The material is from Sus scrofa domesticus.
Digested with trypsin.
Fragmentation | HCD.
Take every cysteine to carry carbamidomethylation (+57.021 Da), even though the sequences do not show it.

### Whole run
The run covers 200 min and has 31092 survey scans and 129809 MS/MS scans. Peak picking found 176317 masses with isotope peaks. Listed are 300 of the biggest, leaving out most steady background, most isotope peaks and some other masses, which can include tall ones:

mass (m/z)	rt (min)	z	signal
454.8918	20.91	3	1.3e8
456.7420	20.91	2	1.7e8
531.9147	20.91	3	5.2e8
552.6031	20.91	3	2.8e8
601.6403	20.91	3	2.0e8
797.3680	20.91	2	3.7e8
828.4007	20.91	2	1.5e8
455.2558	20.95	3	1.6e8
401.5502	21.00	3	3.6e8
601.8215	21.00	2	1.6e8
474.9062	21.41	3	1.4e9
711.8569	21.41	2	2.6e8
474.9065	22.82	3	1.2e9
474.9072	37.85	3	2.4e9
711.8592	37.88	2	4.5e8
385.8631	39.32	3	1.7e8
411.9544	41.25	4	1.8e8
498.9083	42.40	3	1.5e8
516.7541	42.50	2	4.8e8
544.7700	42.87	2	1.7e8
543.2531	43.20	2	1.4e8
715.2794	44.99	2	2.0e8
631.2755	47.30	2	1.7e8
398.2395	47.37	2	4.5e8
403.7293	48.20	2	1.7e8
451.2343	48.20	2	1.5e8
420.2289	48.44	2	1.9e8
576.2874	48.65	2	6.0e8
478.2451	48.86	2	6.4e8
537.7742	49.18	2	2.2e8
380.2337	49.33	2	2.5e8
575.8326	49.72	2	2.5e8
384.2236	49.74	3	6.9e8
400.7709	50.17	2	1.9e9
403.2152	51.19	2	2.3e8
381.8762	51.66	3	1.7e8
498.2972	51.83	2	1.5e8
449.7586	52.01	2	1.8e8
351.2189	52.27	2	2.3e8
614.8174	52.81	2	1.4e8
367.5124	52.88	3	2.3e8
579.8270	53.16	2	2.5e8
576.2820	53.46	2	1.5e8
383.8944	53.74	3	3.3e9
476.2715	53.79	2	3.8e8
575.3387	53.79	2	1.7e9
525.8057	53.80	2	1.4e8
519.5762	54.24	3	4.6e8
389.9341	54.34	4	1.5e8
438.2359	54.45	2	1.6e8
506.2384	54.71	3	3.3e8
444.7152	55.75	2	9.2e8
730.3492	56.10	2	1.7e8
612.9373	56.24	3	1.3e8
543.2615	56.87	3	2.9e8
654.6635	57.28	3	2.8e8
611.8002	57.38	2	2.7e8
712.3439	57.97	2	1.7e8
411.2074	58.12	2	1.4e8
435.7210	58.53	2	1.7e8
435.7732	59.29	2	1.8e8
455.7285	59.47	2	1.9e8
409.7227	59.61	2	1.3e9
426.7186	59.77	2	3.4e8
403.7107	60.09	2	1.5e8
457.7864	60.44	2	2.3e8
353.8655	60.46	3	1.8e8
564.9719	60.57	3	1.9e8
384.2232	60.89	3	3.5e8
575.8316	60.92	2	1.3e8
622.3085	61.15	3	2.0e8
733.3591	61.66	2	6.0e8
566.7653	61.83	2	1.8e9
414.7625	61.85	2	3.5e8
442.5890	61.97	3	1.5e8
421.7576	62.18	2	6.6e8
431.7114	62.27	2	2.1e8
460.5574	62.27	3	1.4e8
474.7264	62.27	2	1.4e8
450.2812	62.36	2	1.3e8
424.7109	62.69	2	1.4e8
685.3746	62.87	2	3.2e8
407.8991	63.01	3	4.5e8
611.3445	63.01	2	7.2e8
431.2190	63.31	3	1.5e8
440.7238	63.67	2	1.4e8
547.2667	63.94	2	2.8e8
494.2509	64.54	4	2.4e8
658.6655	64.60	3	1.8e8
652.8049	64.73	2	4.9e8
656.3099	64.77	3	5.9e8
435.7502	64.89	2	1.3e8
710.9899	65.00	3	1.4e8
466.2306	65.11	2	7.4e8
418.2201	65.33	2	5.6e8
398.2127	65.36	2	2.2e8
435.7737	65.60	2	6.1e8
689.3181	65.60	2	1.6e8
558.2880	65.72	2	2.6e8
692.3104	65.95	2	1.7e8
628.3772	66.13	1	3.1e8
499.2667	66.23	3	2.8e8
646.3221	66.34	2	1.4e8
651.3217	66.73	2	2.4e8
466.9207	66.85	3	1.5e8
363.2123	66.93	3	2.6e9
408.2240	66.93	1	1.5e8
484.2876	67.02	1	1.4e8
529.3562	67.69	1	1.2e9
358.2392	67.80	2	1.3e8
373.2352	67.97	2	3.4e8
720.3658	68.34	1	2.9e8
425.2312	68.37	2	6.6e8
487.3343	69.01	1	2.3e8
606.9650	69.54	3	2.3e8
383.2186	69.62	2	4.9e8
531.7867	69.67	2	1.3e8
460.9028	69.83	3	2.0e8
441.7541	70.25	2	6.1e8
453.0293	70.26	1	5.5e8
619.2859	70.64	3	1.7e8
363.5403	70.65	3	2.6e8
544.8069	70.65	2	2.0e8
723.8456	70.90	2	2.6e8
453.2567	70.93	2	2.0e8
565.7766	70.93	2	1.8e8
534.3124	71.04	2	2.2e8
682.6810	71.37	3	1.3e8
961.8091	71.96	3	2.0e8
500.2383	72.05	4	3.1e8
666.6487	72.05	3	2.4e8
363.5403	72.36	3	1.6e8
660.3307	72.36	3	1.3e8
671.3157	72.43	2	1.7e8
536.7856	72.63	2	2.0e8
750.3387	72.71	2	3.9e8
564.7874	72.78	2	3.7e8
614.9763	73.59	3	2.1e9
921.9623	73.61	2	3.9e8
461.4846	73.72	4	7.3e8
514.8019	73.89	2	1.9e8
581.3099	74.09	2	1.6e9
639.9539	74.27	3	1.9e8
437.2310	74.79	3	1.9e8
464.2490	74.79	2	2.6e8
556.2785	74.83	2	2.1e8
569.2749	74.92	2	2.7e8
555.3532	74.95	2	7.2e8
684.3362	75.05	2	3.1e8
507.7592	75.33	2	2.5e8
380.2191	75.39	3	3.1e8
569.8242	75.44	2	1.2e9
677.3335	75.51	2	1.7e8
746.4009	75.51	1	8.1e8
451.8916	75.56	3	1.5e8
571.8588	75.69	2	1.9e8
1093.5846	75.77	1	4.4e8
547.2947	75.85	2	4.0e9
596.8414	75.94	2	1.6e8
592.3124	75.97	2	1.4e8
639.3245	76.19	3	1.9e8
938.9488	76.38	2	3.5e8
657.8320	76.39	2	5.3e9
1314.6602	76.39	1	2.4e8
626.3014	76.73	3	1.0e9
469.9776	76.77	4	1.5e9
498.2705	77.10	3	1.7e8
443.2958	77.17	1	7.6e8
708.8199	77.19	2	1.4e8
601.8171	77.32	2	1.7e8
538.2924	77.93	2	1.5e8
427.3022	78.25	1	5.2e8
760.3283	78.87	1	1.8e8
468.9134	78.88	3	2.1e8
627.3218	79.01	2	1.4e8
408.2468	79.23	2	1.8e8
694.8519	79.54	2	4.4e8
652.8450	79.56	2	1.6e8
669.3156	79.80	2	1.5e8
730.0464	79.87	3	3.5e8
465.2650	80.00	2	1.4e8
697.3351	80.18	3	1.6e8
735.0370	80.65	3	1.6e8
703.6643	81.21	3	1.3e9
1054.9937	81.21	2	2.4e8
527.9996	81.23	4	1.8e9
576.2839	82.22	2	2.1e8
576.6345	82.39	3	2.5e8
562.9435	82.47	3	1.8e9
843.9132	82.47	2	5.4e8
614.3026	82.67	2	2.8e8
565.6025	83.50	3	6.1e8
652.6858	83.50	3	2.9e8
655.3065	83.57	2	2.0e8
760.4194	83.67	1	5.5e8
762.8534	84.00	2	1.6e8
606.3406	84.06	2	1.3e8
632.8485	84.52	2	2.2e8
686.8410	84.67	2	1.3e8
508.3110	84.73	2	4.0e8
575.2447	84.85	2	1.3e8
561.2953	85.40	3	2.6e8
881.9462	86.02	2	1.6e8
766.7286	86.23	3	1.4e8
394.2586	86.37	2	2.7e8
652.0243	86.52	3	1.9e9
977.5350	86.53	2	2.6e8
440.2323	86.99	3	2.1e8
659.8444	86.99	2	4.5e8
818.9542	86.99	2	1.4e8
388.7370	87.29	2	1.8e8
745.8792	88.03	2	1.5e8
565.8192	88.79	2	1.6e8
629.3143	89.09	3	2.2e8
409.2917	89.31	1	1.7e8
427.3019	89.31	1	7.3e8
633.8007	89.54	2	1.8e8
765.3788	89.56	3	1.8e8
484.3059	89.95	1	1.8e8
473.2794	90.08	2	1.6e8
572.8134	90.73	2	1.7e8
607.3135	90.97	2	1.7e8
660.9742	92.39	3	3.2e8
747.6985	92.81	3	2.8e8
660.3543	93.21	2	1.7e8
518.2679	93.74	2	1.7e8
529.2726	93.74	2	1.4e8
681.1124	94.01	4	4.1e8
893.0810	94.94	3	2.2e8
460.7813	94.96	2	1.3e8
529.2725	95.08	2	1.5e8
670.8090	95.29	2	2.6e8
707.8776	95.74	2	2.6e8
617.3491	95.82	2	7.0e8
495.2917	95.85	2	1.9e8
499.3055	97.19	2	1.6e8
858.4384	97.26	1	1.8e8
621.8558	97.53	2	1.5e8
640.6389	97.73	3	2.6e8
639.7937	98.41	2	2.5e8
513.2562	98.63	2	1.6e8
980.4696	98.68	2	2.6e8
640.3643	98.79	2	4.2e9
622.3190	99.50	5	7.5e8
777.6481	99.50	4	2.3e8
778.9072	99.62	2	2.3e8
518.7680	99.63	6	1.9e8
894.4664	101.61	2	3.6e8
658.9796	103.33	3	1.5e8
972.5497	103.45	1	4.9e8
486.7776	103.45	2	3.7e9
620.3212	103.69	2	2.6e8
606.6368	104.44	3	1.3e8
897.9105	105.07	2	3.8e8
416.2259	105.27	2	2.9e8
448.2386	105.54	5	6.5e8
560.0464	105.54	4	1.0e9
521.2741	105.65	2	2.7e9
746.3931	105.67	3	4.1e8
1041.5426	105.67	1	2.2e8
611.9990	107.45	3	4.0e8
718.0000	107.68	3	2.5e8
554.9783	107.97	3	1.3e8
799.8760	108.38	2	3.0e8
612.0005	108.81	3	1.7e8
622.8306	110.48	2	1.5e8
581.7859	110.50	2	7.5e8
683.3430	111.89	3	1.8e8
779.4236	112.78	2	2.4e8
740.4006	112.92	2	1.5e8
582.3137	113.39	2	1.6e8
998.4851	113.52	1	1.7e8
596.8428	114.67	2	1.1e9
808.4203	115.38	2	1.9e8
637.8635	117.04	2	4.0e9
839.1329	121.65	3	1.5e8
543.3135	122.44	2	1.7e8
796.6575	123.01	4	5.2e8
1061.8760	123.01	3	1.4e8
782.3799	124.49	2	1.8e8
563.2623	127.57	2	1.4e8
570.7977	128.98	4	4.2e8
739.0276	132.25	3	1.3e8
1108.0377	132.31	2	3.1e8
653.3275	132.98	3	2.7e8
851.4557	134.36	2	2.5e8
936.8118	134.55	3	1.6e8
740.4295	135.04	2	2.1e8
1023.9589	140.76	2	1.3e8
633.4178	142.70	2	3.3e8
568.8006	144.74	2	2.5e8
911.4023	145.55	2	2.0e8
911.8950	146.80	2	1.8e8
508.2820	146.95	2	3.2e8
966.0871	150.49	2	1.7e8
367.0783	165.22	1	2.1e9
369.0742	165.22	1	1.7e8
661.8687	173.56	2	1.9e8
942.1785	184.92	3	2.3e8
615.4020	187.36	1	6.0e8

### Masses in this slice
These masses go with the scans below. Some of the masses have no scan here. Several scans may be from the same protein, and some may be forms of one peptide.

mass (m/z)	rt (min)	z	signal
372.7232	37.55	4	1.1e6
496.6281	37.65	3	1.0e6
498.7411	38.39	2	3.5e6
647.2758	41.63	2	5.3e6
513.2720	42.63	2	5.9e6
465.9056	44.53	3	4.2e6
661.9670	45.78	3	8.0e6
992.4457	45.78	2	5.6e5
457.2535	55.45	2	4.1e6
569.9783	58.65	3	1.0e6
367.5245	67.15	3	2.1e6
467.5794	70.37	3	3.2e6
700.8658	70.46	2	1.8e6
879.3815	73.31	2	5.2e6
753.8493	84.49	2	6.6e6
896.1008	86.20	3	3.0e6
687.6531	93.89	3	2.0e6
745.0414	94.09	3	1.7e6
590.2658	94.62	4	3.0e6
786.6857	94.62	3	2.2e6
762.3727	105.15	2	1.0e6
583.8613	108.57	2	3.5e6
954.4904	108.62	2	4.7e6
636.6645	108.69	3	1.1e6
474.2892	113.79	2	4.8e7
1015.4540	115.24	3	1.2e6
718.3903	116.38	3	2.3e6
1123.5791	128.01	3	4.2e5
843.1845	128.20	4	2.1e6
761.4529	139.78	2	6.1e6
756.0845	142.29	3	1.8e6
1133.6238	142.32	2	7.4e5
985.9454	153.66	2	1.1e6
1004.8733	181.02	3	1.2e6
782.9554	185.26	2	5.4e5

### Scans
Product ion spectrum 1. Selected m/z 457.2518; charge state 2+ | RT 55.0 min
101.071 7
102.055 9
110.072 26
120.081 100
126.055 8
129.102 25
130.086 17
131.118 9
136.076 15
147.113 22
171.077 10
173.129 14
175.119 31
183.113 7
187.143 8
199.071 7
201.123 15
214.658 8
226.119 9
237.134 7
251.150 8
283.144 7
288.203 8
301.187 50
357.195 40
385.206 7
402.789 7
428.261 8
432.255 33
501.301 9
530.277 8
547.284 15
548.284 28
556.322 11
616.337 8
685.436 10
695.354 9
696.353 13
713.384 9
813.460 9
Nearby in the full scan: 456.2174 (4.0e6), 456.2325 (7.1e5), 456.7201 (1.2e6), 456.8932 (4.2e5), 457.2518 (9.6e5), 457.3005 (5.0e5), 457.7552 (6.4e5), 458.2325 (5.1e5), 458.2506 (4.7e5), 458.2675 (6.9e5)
Ion assignments:
mz,ion
147.113,y1
301.187,y3
501.301,y5
616.337,y6
713.384,y7
357.195,y7(2+)
201.123,b2
129.102,y1-H2O
130.086,y1-NH3
696.353,y7-NH3
183.113,b2-H2O
173.129,a2
Best candidate: LSPDSIPGK
Chance of being right: 99%
Source protein: Fatty acid synthase (A0A4X1U8L3)

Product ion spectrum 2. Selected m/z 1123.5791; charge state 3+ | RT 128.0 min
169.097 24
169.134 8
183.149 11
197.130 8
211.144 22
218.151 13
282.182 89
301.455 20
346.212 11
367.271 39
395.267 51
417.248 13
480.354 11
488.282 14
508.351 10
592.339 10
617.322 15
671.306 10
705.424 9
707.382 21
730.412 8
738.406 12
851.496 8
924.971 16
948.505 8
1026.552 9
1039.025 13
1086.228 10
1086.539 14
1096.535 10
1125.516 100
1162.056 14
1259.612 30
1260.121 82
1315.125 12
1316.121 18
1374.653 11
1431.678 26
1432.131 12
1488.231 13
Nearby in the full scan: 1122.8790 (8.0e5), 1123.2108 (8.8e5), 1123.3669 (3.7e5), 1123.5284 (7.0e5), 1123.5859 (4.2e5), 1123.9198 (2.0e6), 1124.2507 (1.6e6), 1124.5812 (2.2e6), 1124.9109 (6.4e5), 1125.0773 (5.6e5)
Ion assignments:
mz,ion
218.151,y2
346.212,y3
417.248,y4
488.282,y5
617.322,y6
730.412,y7
1026.552,y10
1259.612,y23(2+)
211.144,b2
282.182,b3
395.267,b4
508.351,b5
851.496,b8
1315.125,y24-NH3(2+)
705.424,b7-H2O
183.149,a2
367.271,a4
480.354,a5
671.306,internal-PVMDLD
1260.121,y23(2+) iso1
Best candidate: IPALLNTQPVMDLDYTATDRNPQALEAAQAK
Chance of being right: 90%
Source protein: Fatty acid synthase (A0A4X1U8L3)

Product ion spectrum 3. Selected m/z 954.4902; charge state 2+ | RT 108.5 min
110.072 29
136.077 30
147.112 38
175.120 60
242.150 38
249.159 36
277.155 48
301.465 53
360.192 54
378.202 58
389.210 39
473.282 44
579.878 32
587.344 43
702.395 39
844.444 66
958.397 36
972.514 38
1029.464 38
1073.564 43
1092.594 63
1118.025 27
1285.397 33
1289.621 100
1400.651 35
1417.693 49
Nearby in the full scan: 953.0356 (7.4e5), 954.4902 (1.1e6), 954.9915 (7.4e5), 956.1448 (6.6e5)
Ion assignments:
mz,ion
175.120,y1
389.210,y3
587.344,y5
844.444,y8
972.514,y9
1073.564,y10
1289.621,y12
1417.693,y13
277.155,b2
378.202,b3
1400.651,y13-NH3
360.192,b3-H2O
473.282,b4-H2O
249.159,a2
242.150,internal-LQ
136.077,Imm-Y
Best candidate: LYTLQDTTQAADVVVDR
Chance of being right: 99%
Source protein: Fatty acid synthase (A0A4X1U8L3)

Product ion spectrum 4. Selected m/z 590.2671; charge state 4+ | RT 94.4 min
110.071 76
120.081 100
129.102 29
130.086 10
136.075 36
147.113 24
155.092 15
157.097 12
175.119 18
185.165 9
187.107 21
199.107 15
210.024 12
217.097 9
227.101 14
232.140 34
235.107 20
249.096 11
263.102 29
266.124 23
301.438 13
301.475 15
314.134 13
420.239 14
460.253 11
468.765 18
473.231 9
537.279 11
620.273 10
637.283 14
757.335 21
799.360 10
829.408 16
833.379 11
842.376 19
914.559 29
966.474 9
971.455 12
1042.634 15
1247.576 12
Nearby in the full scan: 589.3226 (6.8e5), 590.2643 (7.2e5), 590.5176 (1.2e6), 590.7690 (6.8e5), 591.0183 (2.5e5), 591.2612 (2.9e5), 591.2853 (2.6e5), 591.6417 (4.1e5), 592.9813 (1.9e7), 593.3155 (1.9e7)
Ion assignments:
mz,ion
175.119,y1
232.140,y2
460.253,y4
620.273,y5
757.335,y6
971.455,y8
1247.576,y10
842.376,y14(2+)
637.283,y16(3+)
263.102,b2
833.379,y14-H2O(2+)
235.107,a2
187.107,internal-VS
199.107,internal-PE-CO
227.101,internal-PE
314.134,internal-SPE
110.071,Imm-H
120.081,Imm-F
136.075,Imm-Y
Best candidate: FDVSPESPDHYLVDHCIDGR
Chance of being right: 99%
Source protein: Fatty acid synthase (A0A4X1U8L3)

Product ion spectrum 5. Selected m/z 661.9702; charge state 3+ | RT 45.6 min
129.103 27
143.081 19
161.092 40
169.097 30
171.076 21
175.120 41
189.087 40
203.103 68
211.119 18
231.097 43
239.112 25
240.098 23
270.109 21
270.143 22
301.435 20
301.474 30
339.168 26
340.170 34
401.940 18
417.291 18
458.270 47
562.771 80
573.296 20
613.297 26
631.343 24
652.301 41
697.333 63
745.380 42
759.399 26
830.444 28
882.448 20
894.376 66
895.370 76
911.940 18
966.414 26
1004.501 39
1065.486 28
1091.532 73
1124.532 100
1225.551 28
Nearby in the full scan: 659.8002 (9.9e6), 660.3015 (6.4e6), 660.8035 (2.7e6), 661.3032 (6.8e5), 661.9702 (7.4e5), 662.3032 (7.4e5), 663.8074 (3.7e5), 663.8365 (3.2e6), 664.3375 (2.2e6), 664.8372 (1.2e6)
Ion assignments:
mz,ion
175.120,y1
458.270,y4
573.296,y5
1124.532,y10
562.771,y10(2+)
613.297,y11(2+)
697.333,y13(2+)
189.087,b2
171.076,b2-H2O
161.092,a2
270.143,internal-PAT
Best candidate: TSTDADPATPTSHEDSPVR
Chance of being right: 90%
Source protein: Fatty acid synthase (A0A4X1U8L3)

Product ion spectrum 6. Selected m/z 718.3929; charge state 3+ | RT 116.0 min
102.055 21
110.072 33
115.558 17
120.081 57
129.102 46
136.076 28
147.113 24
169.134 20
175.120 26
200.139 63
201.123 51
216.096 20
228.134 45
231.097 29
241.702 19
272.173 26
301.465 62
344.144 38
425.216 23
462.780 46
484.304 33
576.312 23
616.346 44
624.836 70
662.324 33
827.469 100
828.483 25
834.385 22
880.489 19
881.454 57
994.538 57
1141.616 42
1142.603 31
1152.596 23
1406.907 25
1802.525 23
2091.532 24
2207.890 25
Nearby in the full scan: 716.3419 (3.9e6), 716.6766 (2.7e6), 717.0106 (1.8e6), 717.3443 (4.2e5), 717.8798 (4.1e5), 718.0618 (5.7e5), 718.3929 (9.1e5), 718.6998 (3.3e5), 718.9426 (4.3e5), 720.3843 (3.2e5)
Ion assignments:
mz,ion
175.120,y1
272.173,y2
616.346,y6
881.454,y9
994.538,y10
1141.616,y11
228.134,b2
425.216,b4-H2O
200.139,a2
110.072,Imm-H
120.081,Imm-F
Best candidate: NLNTVVAGGALFLGAHSSVAPR at M+2
Chance of being right: 90%
Source protein: Fatty acid synthase (A0A4X1U8L3)

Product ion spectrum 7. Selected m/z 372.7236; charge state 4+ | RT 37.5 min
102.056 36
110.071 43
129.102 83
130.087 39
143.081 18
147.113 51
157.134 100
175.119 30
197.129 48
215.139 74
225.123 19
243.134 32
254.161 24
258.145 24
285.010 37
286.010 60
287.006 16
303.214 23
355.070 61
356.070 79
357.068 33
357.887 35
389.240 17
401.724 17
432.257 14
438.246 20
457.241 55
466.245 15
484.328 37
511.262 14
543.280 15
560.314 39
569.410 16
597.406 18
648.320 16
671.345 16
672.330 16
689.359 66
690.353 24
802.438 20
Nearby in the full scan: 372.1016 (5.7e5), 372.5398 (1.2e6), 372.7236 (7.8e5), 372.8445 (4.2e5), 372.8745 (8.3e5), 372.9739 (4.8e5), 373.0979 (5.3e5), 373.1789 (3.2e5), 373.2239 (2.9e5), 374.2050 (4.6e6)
Ion assignments:
mz,ion
147.113,y1
389.240,y3
254.161,b2
511.262,b4
648.320,b5
129.102,y1-H2O
130.087,y1-NH3
258.145,y2-H2O
102.056,Imm-E
110.071,Imm-H
Best candidate: RPQEHLKPILEK
Chance of being right: 90%
Source protein: Fatty acid synthase (A0A4X1U8L3)
Likely interfering peptide: ALELEQERK/3 at m/z 372.54, with y2 303.214, y3 432.257, y4 560.314, y5 689.359, y6 802.438

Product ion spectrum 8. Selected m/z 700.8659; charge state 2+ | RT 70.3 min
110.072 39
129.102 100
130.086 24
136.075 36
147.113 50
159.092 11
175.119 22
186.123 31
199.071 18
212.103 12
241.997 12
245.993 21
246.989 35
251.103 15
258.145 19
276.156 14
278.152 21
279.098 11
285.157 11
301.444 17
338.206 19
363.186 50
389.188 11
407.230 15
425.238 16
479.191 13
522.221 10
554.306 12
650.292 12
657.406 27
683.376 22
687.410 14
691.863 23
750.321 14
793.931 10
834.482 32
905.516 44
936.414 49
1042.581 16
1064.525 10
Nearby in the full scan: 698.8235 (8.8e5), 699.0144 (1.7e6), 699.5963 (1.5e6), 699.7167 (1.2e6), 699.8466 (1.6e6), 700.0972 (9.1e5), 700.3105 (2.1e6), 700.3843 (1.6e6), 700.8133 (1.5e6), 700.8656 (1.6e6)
Ion assignments:
mz,ion
175.119,y1
687.410,y6
834.482,y7
905.516,y8
1042.581,y9
212.103,b2-H2O
479.191,b4-NH3
691.863,precursor-H2O(2+)
110.072,Imm-H
Best candidate: QTEHAFVNVLSR
Chance of being right: 90%
Source protein: Fatty acid synthase (A0A4X1U8L3)

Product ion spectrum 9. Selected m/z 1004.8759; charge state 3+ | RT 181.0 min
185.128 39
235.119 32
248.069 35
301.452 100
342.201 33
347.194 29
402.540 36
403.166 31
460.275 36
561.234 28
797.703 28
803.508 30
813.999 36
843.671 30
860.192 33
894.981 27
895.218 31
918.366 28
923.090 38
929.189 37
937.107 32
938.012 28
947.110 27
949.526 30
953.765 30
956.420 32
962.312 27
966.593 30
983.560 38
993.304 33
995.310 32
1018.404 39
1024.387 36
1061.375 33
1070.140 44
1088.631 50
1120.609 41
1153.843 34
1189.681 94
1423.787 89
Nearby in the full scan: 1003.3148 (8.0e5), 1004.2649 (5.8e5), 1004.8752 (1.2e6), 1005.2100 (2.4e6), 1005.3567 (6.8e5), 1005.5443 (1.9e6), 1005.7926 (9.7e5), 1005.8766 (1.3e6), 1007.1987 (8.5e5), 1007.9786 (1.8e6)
Ion assignments:
mz,ion
347.194,y3
460.275,y4
1189.681,y11
1423.787,y13
1120.609,y20(2+)
185.128,b2
342.201,internal-LEV
403.166,internal-CLE
Best candidate: IASCLEVLDLFLSQPHPVLSSFVLAEK
Chance of being right: 60%
Source protein: Fatty acid synthase (A0A4X1U8L3), if the peptide is right

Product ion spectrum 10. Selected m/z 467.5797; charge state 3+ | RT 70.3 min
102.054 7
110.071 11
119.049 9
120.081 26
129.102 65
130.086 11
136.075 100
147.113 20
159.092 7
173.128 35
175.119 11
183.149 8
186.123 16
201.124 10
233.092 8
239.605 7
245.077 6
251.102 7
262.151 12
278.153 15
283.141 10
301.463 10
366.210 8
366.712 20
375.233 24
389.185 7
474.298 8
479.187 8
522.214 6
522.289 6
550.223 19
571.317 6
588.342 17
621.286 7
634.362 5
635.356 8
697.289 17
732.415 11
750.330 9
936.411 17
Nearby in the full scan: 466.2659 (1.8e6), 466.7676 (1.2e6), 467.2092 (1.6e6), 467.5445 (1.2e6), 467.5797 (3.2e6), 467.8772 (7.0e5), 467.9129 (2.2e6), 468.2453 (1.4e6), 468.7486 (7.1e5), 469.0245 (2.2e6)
Ion assignments:
mz,ion
175.119,y1
262.151,y2
375.233,y3
474.298,y4
588.342,y5
571.317,y5-NH3
479.187,b4-NH3
239.605,b4-H2O(2+)
550.223,b5-NH3
697.289,b6-NH3
102.054,Imm-E
110.071,Imm-H
120.081,Imm-F
Best candidate: QTEHAFVNVLSR
Chance of being right: 90%
Source protein: Fatty acid synthase (A0A4X1U8L3)

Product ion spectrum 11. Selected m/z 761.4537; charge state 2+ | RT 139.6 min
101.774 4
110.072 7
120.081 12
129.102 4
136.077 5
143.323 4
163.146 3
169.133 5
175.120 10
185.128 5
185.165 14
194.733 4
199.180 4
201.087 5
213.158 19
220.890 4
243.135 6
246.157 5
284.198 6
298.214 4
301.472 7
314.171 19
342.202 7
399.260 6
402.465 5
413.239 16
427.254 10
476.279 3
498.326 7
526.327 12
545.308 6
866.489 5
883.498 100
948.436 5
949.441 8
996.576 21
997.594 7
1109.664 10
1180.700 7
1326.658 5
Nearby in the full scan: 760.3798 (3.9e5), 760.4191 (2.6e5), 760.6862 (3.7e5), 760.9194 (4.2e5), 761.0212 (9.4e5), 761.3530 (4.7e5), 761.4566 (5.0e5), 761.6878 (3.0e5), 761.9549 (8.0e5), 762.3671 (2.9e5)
Ion assignments:
mz,ion
175.120,y1
246.157,y2
545.308,y5
883.498,y8
996.576,y9
1109.664,y10
1180.700,y11
213.158,b2
342.202,b3
413.239,b4
526.327,b5
866.489,y8-NH3
185.165,a2
498.326,a5
185.128,internal-AL
201.087,internal-EA
243.135,internal-LE
298.214,internal-ALI
314.171,internal-LEA
427.254,internal-LEAL
Best candidate: VLEALIPLQGLEAR
Chance of being right: 99%
Source protein: Fatty acid synthase (A0A4X1U8L3)

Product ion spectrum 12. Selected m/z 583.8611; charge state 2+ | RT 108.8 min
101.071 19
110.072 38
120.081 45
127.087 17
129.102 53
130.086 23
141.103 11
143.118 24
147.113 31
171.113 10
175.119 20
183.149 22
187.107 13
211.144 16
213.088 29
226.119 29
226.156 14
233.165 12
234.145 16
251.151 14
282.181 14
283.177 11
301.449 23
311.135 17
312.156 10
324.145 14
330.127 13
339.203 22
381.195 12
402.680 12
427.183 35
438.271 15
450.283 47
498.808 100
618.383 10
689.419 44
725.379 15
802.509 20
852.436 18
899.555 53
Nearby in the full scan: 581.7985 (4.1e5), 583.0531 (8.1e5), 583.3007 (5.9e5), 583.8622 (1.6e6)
Ion assignments:
mz,ion
147.113,y1
234.145,y2
618.383,y6
689.419,y7
802.509,y8
899.555,y9
450.283,y9(2+)
498.808,y10(2+)
171.113,b2
129.102,y1-H2O
130.086,y1-NH3
143.118,a2
282.181,internal-PIA
Best candidate: GLPPIALTGLSK
Chance of being right: 99%
Source protein: Fatty acid synthase (A0A4X1U8L3)

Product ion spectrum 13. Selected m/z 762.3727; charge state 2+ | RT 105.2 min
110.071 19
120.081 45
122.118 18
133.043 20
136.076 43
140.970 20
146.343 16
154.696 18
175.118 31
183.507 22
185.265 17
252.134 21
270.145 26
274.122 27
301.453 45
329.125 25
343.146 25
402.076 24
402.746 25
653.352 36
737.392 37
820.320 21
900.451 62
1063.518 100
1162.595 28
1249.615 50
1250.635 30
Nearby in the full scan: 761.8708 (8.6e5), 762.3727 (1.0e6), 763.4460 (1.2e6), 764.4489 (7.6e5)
Ion assignments:
mz,ion
175.118,y1
737.392,y6
900.451,y7
1063.518,y8
1162.595,y9
1249.615,y10
274.122,b2
343.146,b3-H2O
120.081,Imm-F
133.043,Imm-C(cam)
136.076,Imm-Y
Best candidate: LCSVYYTSLNFR at M+1
Chance of being right: 99%
Source protein: Fatty acid synthase (A0A4X1U8L3)

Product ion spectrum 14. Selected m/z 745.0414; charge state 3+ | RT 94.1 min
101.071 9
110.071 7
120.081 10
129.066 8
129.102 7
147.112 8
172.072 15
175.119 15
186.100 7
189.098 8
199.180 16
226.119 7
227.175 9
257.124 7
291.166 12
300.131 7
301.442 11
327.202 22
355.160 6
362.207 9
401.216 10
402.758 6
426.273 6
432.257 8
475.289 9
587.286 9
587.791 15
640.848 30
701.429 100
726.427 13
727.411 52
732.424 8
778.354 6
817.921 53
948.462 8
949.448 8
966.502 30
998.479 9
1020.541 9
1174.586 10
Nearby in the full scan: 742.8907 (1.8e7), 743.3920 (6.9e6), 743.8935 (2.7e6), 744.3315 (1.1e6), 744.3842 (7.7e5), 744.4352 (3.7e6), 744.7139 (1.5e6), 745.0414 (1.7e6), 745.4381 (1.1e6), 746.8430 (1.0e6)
Ion assignments:
mz,ion
147.112,y1
291.166,y3
362.207,y4
475.289,y5
732.424,y8
227.175,b2
998.479,b9
129.102,y1-H2O
199.180,a2
110.071,Imm-H
120.081,Imm-F
Best candidate: LLEASHAFEVSDSNGSLIASGK at M+1
Chance of being right: 70%
Lower-ranked matches: LLEASHAFEVSDSN[Deamidated]GSLIASGK (confidence 20%)
Source protein: Fatty acid synthase (A0A4X1U8L3)

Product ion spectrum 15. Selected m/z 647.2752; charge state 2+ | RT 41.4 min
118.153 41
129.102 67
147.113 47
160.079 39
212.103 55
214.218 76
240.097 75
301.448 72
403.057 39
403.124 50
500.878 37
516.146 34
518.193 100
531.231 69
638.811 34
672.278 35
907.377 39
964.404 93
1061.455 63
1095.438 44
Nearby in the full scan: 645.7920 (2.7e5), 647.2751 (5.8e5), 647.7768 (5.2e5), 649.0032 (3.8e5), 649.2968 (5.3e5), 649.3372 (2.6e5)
Ion assignments:
mz,ion
147.113,y1
907.377,y8
964.404,y9
1061.455,y10
531.231,y10(2+)
129.102,y1-H2O
Best candidate: MTPGCEAEAEAK
Chance of being right: 90%
Source protein: Fatty acid synthase (A0A4X1U8L3)

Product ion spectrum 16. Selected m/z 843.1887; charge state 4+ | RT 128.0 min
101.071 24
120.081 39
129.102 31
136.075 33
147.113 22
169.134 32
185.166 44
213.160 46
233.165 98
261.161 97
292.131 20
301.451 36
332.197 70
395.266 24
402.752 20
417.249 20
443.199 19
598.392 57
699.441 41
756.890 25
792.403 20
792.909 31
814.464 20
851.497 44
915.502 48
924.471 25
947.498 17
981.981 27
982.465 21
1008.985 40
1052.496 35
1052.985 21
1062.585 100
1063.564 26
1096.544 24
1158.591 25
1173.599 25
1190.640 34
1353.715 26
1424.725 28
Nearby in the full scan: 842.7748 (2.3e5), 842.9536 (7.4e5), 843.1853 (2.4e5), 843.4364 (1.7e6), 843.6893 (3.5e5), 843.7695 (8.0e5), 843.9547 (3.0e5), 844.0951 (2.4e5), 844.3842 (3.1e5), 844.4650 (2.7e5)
Ion assignments:
mz,ion
147.113,y1
417.249,y4
756.890,y14(2+)
792.403,y15(2+)
924.471,y17(2+)
981.981,y18(2+)
395.266,b4
851.497,b8
129.102,y1-H2O
101.071,Imm-Q
136.075,Imm-Y
792.909,y15(2+) iso1
Best candidate: IPALLNTQPVMDLDYTATDRNPQALEAAQAK at M+1
Chance of being right: 90%
Source protein: Fatty acid synthase (A0A4X1U8L3)

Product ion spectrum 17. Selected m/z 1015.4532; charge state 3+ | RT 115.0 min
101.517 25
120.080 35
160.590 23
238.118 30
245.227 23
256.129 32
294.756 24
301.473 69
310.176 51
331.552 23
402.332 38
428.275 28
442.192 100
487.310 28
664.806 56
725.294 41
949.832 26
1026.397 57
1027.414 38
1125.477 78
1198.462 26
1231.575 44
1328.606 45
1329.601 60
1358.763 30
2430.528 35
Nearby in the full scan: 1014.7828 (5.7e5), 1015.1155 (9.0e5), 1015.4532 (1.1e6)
Ion assignments:
mz,ion
310.176,y2
1328.606,y13
664.806,y13(2+)
725.294,b6
1026.397,b8
1125.477,b9
238.118,internal-PSA-H2O
256.129,internal-PSA
442.192,internal-PSAAD
120.080,Imm-F
1329.601,y13 iso1
Best candidate: WDHSQAWDVPSAADFPSGSSCSSVAVYK at M+3
Chance of being right: 60%
Source protein: Fatty acid synthase (A0A4X1U8L3), if the peptide is right

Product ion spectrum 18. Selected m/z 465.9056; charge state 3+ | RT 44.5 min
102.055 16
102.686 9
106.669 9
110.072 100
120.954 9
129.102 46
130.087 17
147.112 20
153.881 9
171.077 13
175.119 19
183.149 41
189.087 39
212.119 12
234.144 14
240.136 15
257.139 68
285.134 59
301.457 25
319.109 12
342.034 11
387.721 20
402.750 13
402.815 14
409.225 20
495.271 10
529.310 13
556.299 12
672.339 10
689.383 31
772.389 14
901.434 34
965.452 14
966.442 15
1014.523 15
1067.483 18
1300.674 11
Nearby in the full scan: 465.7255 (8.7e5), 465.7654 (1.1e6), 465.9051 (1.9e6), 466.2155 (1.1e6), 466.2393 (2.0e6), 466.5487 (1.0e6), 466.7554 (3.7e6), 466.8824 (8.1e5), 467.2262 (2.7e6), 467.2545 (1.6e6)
Ion assignments:
mz,ion
147.112,y1
529.310,y4
772.389,y6
901.434,y7
1014.523,y8
556.299,y9(2+)
285.134,b2
495.271,b4
129.102,y1-H2O
130.087,y1-NH3
257.139,a2
102.055,Imm-E
110.072,Imm-H
Best candidate: HFPLEQDRPEK
Chance of being right: 99%
Source protein: Fatty acid synthase (A0A4X1U8L3)

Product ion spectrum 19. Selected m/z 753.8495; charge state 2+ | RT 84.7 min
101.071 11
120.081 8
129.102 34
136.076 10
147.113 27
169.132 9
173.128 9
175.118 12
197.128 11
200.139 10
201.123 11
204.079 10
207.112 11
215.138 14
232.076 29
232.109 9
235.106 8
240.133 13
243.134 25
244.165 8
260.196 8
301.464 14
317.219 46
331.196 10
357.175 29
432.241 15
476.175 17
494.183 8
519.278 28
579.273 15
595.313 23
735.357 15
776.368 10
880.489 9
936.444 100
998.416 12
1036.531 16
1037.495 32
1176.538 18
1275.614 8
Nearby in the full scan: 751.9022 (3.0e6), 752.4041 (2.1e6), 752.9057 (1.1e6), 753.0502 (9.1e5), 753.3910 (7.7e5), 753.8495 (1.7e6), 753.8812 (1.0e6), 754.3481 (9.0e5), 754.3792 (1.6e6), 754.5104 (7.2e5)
Ion assignments:
mz,ion
147.113,y1
244.165,y2
331.196,y3
776.368,y7
1176.538,y11
1275.614,y12
232.076,b2
129.102,y1-H2O
204.079,a2
Best candidate: ACVDTALENMASPK
Chance of being right: 90%
Source protein: Fatty acid synthase (A0A4X1U8L3)

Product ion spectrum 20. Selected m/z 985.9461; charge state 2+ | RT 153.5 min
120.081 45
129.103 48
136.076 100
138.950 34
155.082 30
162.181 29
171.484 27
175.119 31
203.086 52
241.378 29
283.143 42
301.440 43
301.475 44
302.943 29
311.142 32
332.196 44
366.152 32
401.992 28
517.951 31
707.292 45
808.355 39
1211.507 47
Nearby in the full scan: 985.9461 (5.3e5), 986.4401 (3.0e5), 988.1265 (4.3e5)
Ion assignments:
mz,ion
332.196,y3
707.292,y6
808.355,y7
203.086,b2
366.152,b3
129.103,y1-H2O
283.143,internal-YF-CO
311.142,internal-YF
120.081,Imm-F
136.076,Imm-Y
Best candidate: AMYFFVQQFTDMEQGK at M+1
Chance of being right: 80%
Source protein: Fatty acid synthase (A0A4X1U8L3), if the peptide is right

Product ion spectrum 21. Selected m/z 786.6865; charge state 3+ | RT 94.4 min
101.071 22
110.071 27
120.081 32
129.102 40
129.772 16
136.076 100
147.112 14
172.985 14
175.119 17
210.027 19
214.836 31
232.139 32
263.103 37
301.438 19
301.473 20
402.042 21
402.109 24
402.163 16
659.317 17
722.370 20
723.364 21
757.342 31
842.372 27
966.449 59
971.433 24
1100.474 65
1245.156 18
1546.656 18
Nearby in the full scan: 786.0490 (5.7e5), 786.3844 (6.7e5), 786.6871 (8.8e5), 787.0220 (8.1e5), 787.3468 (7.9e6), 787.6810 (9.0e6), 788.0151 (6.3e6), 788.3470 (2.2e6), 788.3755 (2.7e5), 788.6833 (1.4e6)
The same neutral mass as scan 4, in a different charge state and at about the same time. Shared peaks include scan 4's b2, y1, y2, y6, y8 and y14(2+).
Ion assignments:
mz,ion
175.119,y1
232.139,y2
757.342,y6
971.433,y8
842.372,y14(2+)
263.103,b2
110.071,Imm-H
120.081,Imm-F
136.076,Imm-Y
Best candidate: FDVSPESPDHYLVDHCIDGR
Chance of being right: 90%
Source protein: Fatty acid synthase (A0A4X1U8L3)

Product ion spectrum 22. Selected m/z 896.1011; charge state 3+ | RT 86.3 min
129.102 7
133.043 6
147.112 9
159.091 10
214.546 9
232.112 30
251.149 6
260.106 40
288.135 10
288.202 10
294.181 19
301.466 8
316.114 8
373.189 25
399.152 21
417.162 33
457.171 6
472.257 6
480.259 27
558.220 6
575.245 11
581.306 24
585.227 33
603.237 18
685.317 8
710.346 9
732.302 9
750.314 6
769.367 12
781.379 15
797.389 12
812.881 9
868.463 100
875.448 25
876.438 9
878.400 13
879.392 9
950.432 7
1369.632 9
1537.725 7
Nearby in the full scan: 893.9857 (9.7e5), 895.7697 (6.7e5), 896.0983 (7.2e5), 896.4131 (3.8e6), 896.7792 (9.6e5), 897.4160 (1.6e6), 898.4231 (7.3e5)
Ion assignments:
mz,ion
147.112,y1
875.448,y8
1369.632,y12
685.317,y12(2+)
1537.725,y14
769.367,y14(2+)
812.881,y15(2+)
950.432,y18(2+)
260.106,b2
373.189,b3
472.257,b4
129.102,y1-H2O
133.043,a1
232.112,a2
Best candidate: CVLVSNLSSTSPAPEMHPSSSELQK at M+1
Chance of being right: 90%
Source protein: Fatty acid synthase (A0A4X1U8L3)

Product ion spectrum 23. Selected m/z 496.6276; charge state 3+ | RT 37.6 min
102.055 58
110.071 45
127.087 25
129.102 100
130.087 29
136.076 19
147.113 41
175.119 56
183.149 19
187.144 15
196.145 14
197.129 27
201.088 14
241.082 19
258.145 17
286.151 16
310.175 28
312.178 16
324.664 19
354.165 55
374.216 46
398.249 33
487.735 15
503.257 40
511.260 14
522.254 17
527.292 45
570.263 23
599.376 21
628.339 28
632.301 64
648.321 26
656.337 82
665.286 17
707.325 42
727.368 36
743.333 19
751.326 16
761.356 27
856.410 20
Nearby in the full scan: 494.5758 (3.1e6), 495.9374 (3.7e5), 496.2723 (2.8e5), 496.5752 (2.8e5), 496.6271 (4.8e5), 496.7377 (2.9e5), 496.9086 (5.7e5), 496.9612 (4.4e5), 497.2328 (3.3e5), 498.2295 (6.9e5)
Same neutral mass as scan 7, in a different charge state and at about the same time. Recurring here: that scan's b4, b5 and y1.
Ion assignments:
mz,ion
147.113,y1
599.376,y5
511.260,b4
648.321,b5
324.664,b5(2+)
129.102,y1-H2O
130.087,y1-NH3
258.145,y2-H2O
102.055,Imm-E
110.071,Imm-H
Best candidate: RPQEHLKPILEK
Chance of being right: 90%
Source protein: Fatty acid synthase (A0A4X1U8L3)

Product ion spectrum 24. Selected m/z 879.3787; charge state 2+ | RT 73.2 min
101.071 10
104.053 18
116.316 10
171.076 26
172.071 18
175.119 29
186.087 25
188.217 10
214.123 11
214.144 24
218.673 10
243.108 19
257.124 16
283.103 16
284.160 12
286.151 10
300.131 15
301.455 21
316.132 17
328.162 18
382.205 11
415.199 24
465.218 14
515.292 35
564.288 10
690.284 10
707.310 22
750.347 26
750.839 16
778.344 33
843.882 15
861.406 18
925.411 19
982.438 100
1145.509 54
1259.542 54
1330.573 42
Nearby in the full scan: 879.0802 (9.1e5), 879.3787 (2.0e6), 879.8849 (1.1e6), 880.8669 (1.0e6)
Ion assignments:
mz,ion
175.119,y1
707.310,y6
778.344,y7
925.411,y8
982.438,y9
1145.509,y10
1259.542,y11
1330.573,y12
172.071,b2
243.108,b3
300.131,b4
286.151,y2-H2O
690.284,y6-NH3
283.103,b4-NH3
186.087,internal-NA
257.124,internal-AGQ
328.162,internal-AGQA
101.071,Imm-Q
104.053,Imm-M
Best candidate: GNAGQANYGFANSAMER
Chance of being right: 90%
Source protein: Fatty acid synthase (A0A4X1U8L3)

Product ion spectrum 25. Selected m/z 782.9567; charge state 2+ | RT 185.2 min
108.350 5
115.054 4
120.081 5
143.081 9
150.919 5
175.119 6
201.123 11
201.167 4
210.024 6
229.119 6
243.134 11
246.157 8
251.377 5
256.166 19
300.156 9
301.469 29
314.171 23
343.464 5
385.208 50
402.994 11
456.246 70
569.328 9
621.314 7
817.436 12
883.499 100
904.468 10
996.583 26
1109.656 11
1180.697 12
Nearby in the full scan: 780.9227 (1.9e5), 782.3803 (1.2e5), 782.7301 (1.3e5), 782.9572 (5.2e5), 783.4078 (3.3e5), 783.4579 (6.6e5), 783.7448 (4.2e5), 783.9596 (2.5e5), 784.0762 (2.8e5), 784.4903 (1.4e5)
Compared with scan 11, this peptide measures about 43.01 Da heavier. Shared peaks include that scan's y1, y2, y8, y9 and y11. Shifted by that mass: that scan's b2 to 256.166, b3 to 385.208, b4 to 456.246, b5 to 569.328.
Ion assignments:
mz,ion
175.119,y1
246.157,y2
883.499,y8
996.583,y9
1180.697,y11
143.081,b1
256.166,b2
385.208,b3
456.246,b4
569.328,b5
243.134,internal-LE
300.156,internal-GLE
314.171,internal-LEA
Best candidate: [Carbamyl]-VLEALIPLQGLEAR
Chance of being right: 90%
Source protein: Fatty acid synthase (A0A4X1U8L3)

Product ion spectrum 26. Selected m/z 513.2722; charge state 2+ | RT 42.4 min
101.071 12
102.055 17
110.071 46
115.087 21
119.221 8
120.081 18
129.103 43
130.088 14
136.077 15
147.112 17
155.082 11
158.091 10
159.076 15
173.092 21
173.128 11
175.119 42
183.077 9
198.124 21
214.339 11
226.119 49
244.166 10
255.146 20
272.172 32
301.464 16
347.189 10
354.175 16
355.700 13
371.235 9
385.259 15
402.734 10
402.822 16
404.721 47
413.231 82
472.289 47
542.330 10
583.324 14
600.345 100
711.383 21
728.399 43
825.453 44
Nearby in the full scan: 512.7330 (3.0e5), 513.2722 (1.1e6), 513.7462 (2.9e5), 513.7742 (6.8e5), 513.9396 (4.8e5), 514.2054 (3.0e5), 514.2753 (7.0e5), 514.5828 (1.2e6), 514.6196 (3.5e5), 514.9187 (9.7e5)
Ion assignments:
mz,ion
175.119,y1
272.172,y2
385.259,y3
472.289,y4
600.345,y5
728.399,y6
825.453,y7
413.231,y7(2+)
158.091,y1-NH3
255.146,y2-NH3
583.324,y5-NH3
711.383,y6-NH3
355.700,y6-H2O(2+)
404.721,y7-NH3(2+)
183.077,b2-H2O
102.055,a1
173.092,a2
198.124,internal-PQ-CO
226.119,internal-PQ
354.175,internal-PQQ
101.071,Imm-Q
Best candidate: EAPQQSLPR
Chance of being right: 99%
Source protein: Fatty acid synthase (A0A4X1U8L3)

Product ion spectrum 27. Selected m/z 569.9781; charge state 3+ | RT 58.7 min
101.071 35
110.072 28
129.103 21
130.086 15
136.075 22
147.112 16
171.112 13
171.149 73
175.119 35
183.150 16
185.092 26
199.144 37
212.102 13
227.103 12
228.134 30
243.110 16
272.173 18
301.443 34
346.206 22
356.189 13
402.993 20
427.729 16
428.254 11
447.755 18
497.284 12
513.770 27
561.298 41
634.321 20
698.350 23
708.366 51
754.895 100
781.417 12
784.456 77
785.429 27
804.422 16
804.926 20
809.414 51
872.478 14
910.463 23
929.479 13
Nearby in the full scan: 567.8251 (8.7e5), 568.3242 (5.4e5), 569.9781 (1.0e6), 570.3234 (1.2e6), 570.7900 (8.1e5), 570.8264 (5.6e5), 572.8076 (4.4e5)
Ion assignments:
mz,ion
175.119,y1
272.173,y2
497.284,y5
634.321,y11(2+)
698.350,y12(2+)
754.895,y13(2+)
804.422,y14(2+)
199.144,b2
171.149,a2
101.071,Imm-Q
804.926,y14(2+) iso1
Best candidate: VVIQVREEEQGPAPR at M+1
Chance of being right: 99%
Source protein: Fatty acid synthase (A0A4X1U8L3)

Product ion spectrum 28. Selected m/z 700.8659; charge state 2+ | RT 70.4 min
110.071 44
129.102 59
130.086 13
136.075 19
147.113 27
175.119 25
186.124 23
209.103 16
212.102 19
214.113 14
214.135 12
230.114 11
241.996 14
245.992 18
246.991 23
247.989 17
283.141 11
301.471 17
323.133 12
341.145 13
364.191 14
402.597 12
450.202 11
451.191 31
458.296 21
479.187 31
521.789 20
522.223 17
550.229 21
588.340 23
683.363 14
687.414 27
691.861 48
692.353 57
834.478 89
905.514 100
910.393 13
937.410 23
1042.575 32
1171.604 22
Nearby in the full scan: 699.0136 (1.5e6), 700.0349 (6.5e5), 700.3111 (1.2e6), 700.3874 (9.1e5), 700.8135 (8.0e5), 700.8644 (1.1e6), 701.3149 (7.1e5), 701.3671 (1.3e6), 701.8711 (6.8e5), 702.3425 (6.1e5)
The same precursor as scan 8 and at about the same time. Recurring here: that scan's y1, y6, y7, y8 and y9.
Ion assignments:
mz,ion
175.119,y1
588.340,y5
687.414,y6
834.478,y7
905.514,y8
1042.575,y9
521.789,y9(2+)
1171.604,y10
230.114,b2
212.102,b2-H2O
341.145,b3-H2O
479.187,b4-NH3
550.229,b5-NH3
910.393,b8-NH3
691.861,precursor-H2O(2+)
692.353,precursor-NH3(2+)
209.103,internal-HA
110.071,Imm-H
Best candidate: QTEHAFVNVLSR
Chance of being right: 99%
Source protein: Fatty acid synthase (A0A4X1U8L3)

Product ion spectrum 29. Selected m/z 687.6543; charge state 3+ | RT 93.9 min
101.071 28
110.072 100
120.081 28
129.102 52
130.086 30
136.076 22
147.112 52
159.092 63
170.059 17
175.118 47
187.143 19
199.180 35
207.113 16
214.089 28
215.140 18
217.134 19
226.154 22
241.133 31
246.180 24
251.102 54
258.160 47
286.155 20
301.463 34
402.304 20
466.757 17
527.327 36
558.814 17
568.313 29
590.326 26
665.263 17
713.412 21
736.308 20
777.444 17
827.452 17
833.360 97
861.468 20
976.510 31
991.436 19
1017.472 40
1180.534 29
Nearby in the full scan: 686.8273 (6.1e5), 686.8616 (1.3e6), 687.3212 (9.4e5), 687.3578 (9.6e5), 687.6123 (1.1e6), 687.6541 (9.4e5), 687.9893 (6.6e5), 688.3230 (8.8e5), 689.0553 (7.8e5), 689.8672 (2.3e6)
Ion assignments:
mz,ion
175.118,y1
665.263,y5
736.308,y6
833.360,y7
1017.472,y9
1180.534,y10
286.155,b2
258.160,a2
101.071,Imm-Q
110.072,Imm-H
136.076,Imm-Y
159.092,Imm-W
Best candidate: WVCSPLHYALPASCQDR at M+1
Chance of being right: 90%
Source protein: Fatty acid synthase (A0A4X1U8L3)

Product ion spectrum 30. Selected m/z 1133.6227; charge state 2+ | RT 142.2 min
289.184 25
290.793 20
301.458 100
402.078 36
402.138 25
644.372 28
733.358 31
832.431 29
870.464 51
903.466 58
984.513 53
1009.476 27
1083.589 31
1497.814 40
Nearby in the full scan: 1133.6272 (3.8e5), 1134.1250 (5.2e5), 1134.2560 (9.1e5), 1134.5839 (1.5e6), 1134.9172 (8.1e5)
Ion assignments:
mz,ion
644.372,y6
870.464,y8
984.513,y9
1083.589,y10
1497.814,y14
Best candidate: QQATLNLSTLLVNPEGPTLTR
Chance of being right: 90%
Source protein: Fatty acid synthase (A0A4X1U8L3)

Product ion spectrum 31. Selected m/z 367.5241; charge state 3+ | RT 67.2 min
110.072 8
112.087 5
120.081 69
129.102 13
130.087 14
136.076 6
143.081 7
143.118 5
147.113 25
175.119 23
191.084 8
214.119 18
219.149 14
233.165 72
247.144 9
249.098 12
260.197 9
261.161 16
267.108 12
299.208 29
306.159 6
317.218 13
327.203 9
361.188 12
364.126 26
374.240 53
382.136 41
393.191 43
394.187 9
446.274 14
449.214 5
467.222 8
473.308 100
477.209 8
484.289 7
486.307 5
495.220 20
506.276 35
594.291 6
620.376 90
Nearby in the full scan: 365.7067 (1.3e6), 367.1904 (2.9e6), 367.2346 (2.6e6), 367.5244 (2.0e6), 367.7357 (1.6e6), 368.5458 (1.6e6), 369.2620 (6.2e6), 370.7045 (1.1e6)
Ion assignments:
mz,ion
175.119,y1
306.159,y2
393.191,y3
506.276,y4
267.108,b2
382.136,b3
495.220,b4
594.291,b5
249.098,b2-H2O
364.126,b3-H2O
477.209,b4-H2O
467.222,a4
361.188,precursor-H2O(3+)
110.072,Imm-H
112.087,Imm-R-NH3
Best candidate: EHDLVLSMR at M+1
Chance of being right: 99%
Source protein: Fatty acid synthase (A0A4X1U8L3)

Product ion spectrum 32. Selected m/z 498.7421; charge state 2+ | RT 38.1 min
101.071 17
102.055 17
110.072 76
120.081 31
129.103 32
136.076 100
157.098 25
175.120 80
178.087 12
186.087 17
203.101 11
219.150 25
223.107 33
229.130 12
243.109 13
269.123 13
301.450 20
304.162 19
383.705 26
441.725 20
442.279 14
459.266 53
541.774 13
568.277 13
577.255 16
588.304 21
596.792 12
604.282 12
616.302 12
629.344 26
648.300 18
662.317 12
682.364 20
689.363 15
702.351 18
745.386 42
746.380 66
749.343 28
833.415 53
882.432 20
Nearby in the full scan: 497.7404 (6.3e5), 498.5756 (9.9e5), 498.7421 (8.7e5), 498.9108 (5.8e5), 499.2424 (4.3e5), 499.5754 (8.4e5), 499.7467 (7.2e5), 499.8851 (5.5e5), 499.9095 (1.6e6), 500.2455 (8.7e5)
Ion assignments:
mz,ion
175.120,y1
588.304,y5
689.363,y6
746.380,y7
833.415,y8
223.107,a2
136.076,Imm-Y
Best candidate: YSGTANLDR
Chance of being right: 99%
Source protein: Fatty acid synthase (A0A4X1U8L3)

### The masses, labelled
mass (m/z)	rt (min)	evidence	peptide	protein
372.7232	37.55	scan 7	RPQEHLKPILEK	Fatty acid synthase (A0A4X1U8L3)
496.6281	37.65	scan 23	RPQEHLKPILEK	Fatty acid synthase (A0A4X1U8L3)
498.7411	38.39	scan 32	YSGTANLDR	Fatty acid synthase (A0A4X1U8L3)
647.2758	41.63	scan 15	MTPGCEAEAEAK	Fatty acid synthase (A0A4X1U8L3)
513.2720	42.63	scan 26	EAPQQSLPR	Fatty acid synthase (A0A4X1U8L3)
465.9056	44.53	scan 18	HFPLEQDRPEK	Fatty acid synthase (A0A4X1U8L3)
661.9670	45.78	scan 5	TSTDADPATPTSHEDSPVR	Fatty acid synthase (A0A4X1U8L3)
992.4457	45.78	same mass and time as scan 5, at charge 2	TSTDADPATPTSHEDSPVR	Fatty acid synthase (A0A4X1U8L3)
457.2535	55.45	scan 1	LSPDSIPGK	Fatty acid synthase (A0A4X1U8L3)
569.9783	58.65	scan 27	VVIQVREEEQGPAPR at M+1	Fatty acid synthase (A0A4X1U8L3)
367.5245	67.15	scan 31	EHDLVLSMR at M+1	Fatty acid synthase (A0A4X1U8L3)
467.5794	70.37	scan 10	QTEHAFVNVLSR	Fatty acid synthase (A0A4X1U8L3)
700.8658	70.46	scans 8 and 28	QTEHAFVNVLSR	Fatty acid synthase (A0A4X1U8L3)
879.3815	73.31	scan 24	GNAGQANYGFANSAMER	Fatty acid synthase (A0A4X1U8L3)
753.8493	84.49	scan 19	ACVDTALENMASPK	Fatty acid synthase (A0A4X1U8L3)
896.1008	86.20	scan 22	CVLVSNLSSTSPAPEMHPSSSELQK at M+1	Fatty acid synthase (A0A4X1U8L3)
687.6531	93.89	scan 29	WVCSPLHYALPASCQDR at M+1	Fatty acid synthase (A0A4X1U8L3)
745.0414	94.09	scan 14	LLEASHAFEVSDSNGSLIASGK at M+1 (uncertain)	Fatty acid synthase (A0A4X1U8L3)
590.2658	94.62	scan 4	FDVSPESPDHYLVDHCIDGR	Fatty acid synthase (A0A4X1U8L3)
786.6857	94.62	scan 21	FDVSPESPDHYLVDHCIDGR	Fatty acid synthase (A0A4X1U8L3)
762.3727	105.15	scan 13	LCSVYYTSLNFR at M+1	Fatty acid synthase (A0A4X1U8L3)
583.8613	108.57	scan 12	GLPPIALTGLSK	Fatty acid synthase (A0A4X1U8L3)
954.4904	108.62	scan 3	LYTLQDTTQAADVVVDR	Fatty acid synthase (A0A4X1U8L3)
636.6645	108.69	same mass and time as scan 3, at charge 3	LYTLQDTTQAADVVVDR	Fatty acid synthase (A0A4X1U8L3)
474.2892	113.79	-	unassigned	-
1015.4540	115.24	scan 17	WDHSQAWDVPSAADFPSGSSCSSVAVYK at M+3 (uncertain)	Fatty acid synthase (A0A4X1U8L3), if the peptide is right
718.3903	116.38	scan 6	NLNTVVAGGALFLGAHSSVAPR at M+2	Fatty acid synthase (A0A4X1U8L3)
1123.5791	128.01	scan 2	IPALLNTQPVMDLDYTATDRNPQALEAAQAK	Fatty acid synthase (A0A4X1U8L3)
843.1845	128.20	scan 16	IPALLNTQPVMDLDYTATDRNPQALEAAQAK at M+1	Fatty acid synthase (A0A4X1U8L3)
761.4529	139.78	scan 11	VLEALIPLQGLEAR	Fatty acid synthase (A0A4X1U8L3)
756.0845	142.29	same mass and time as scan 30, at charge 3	QQATLNLSTLLVNPEGPTLTR	Fatty acid synthase (A0A4X1U8L3)
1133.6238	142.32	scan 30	QQATLNLSTLLVNPEGPTLTR	Fatty acid synthase (A0A4X1U8L3)
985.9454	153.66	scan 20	AMYFFVQQFTDMEQGK at M+1 (uncertain)	Fatty acid synthase (A0A4X1U8L3), if the peptide is right
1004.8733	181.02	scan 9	IASCLEVLDLFLSQPHPVLSSFVLAEK (uncertain)	Fatty acid synthase (A0A4X1U8L3), if the peptide is right
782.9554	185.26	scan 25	[Carbamyl]-VLEALIPLQGLEAR	Fatty acid synthase (A0A4X1U8L3)

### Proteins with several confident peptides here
- Scans 1, 2, 3, 4, 5, 6, 7, 8, 10, 11, 12, 13, 14, 15, 16, 18, 19, 21, 22, 23, 24, 25, 26, 27, 28, 29, 30, 31 and 32: 23 peptides of Fatty acid synthase (A0A4X1U8L3). These scans cover residues 892-911, 965-986, 1096-1146, 1202-1210, 1256-1269, 1286-1316, 1499-1523, 1544-1566, 1574-1602, 1611-1619, 1880-1906, 2024-2032, 2055-2071, 2198-2206, 2223-2262, 2384-2395 and 2412-2425 of its 2540 residues. Scans 9, 17 and 20 may belong here too.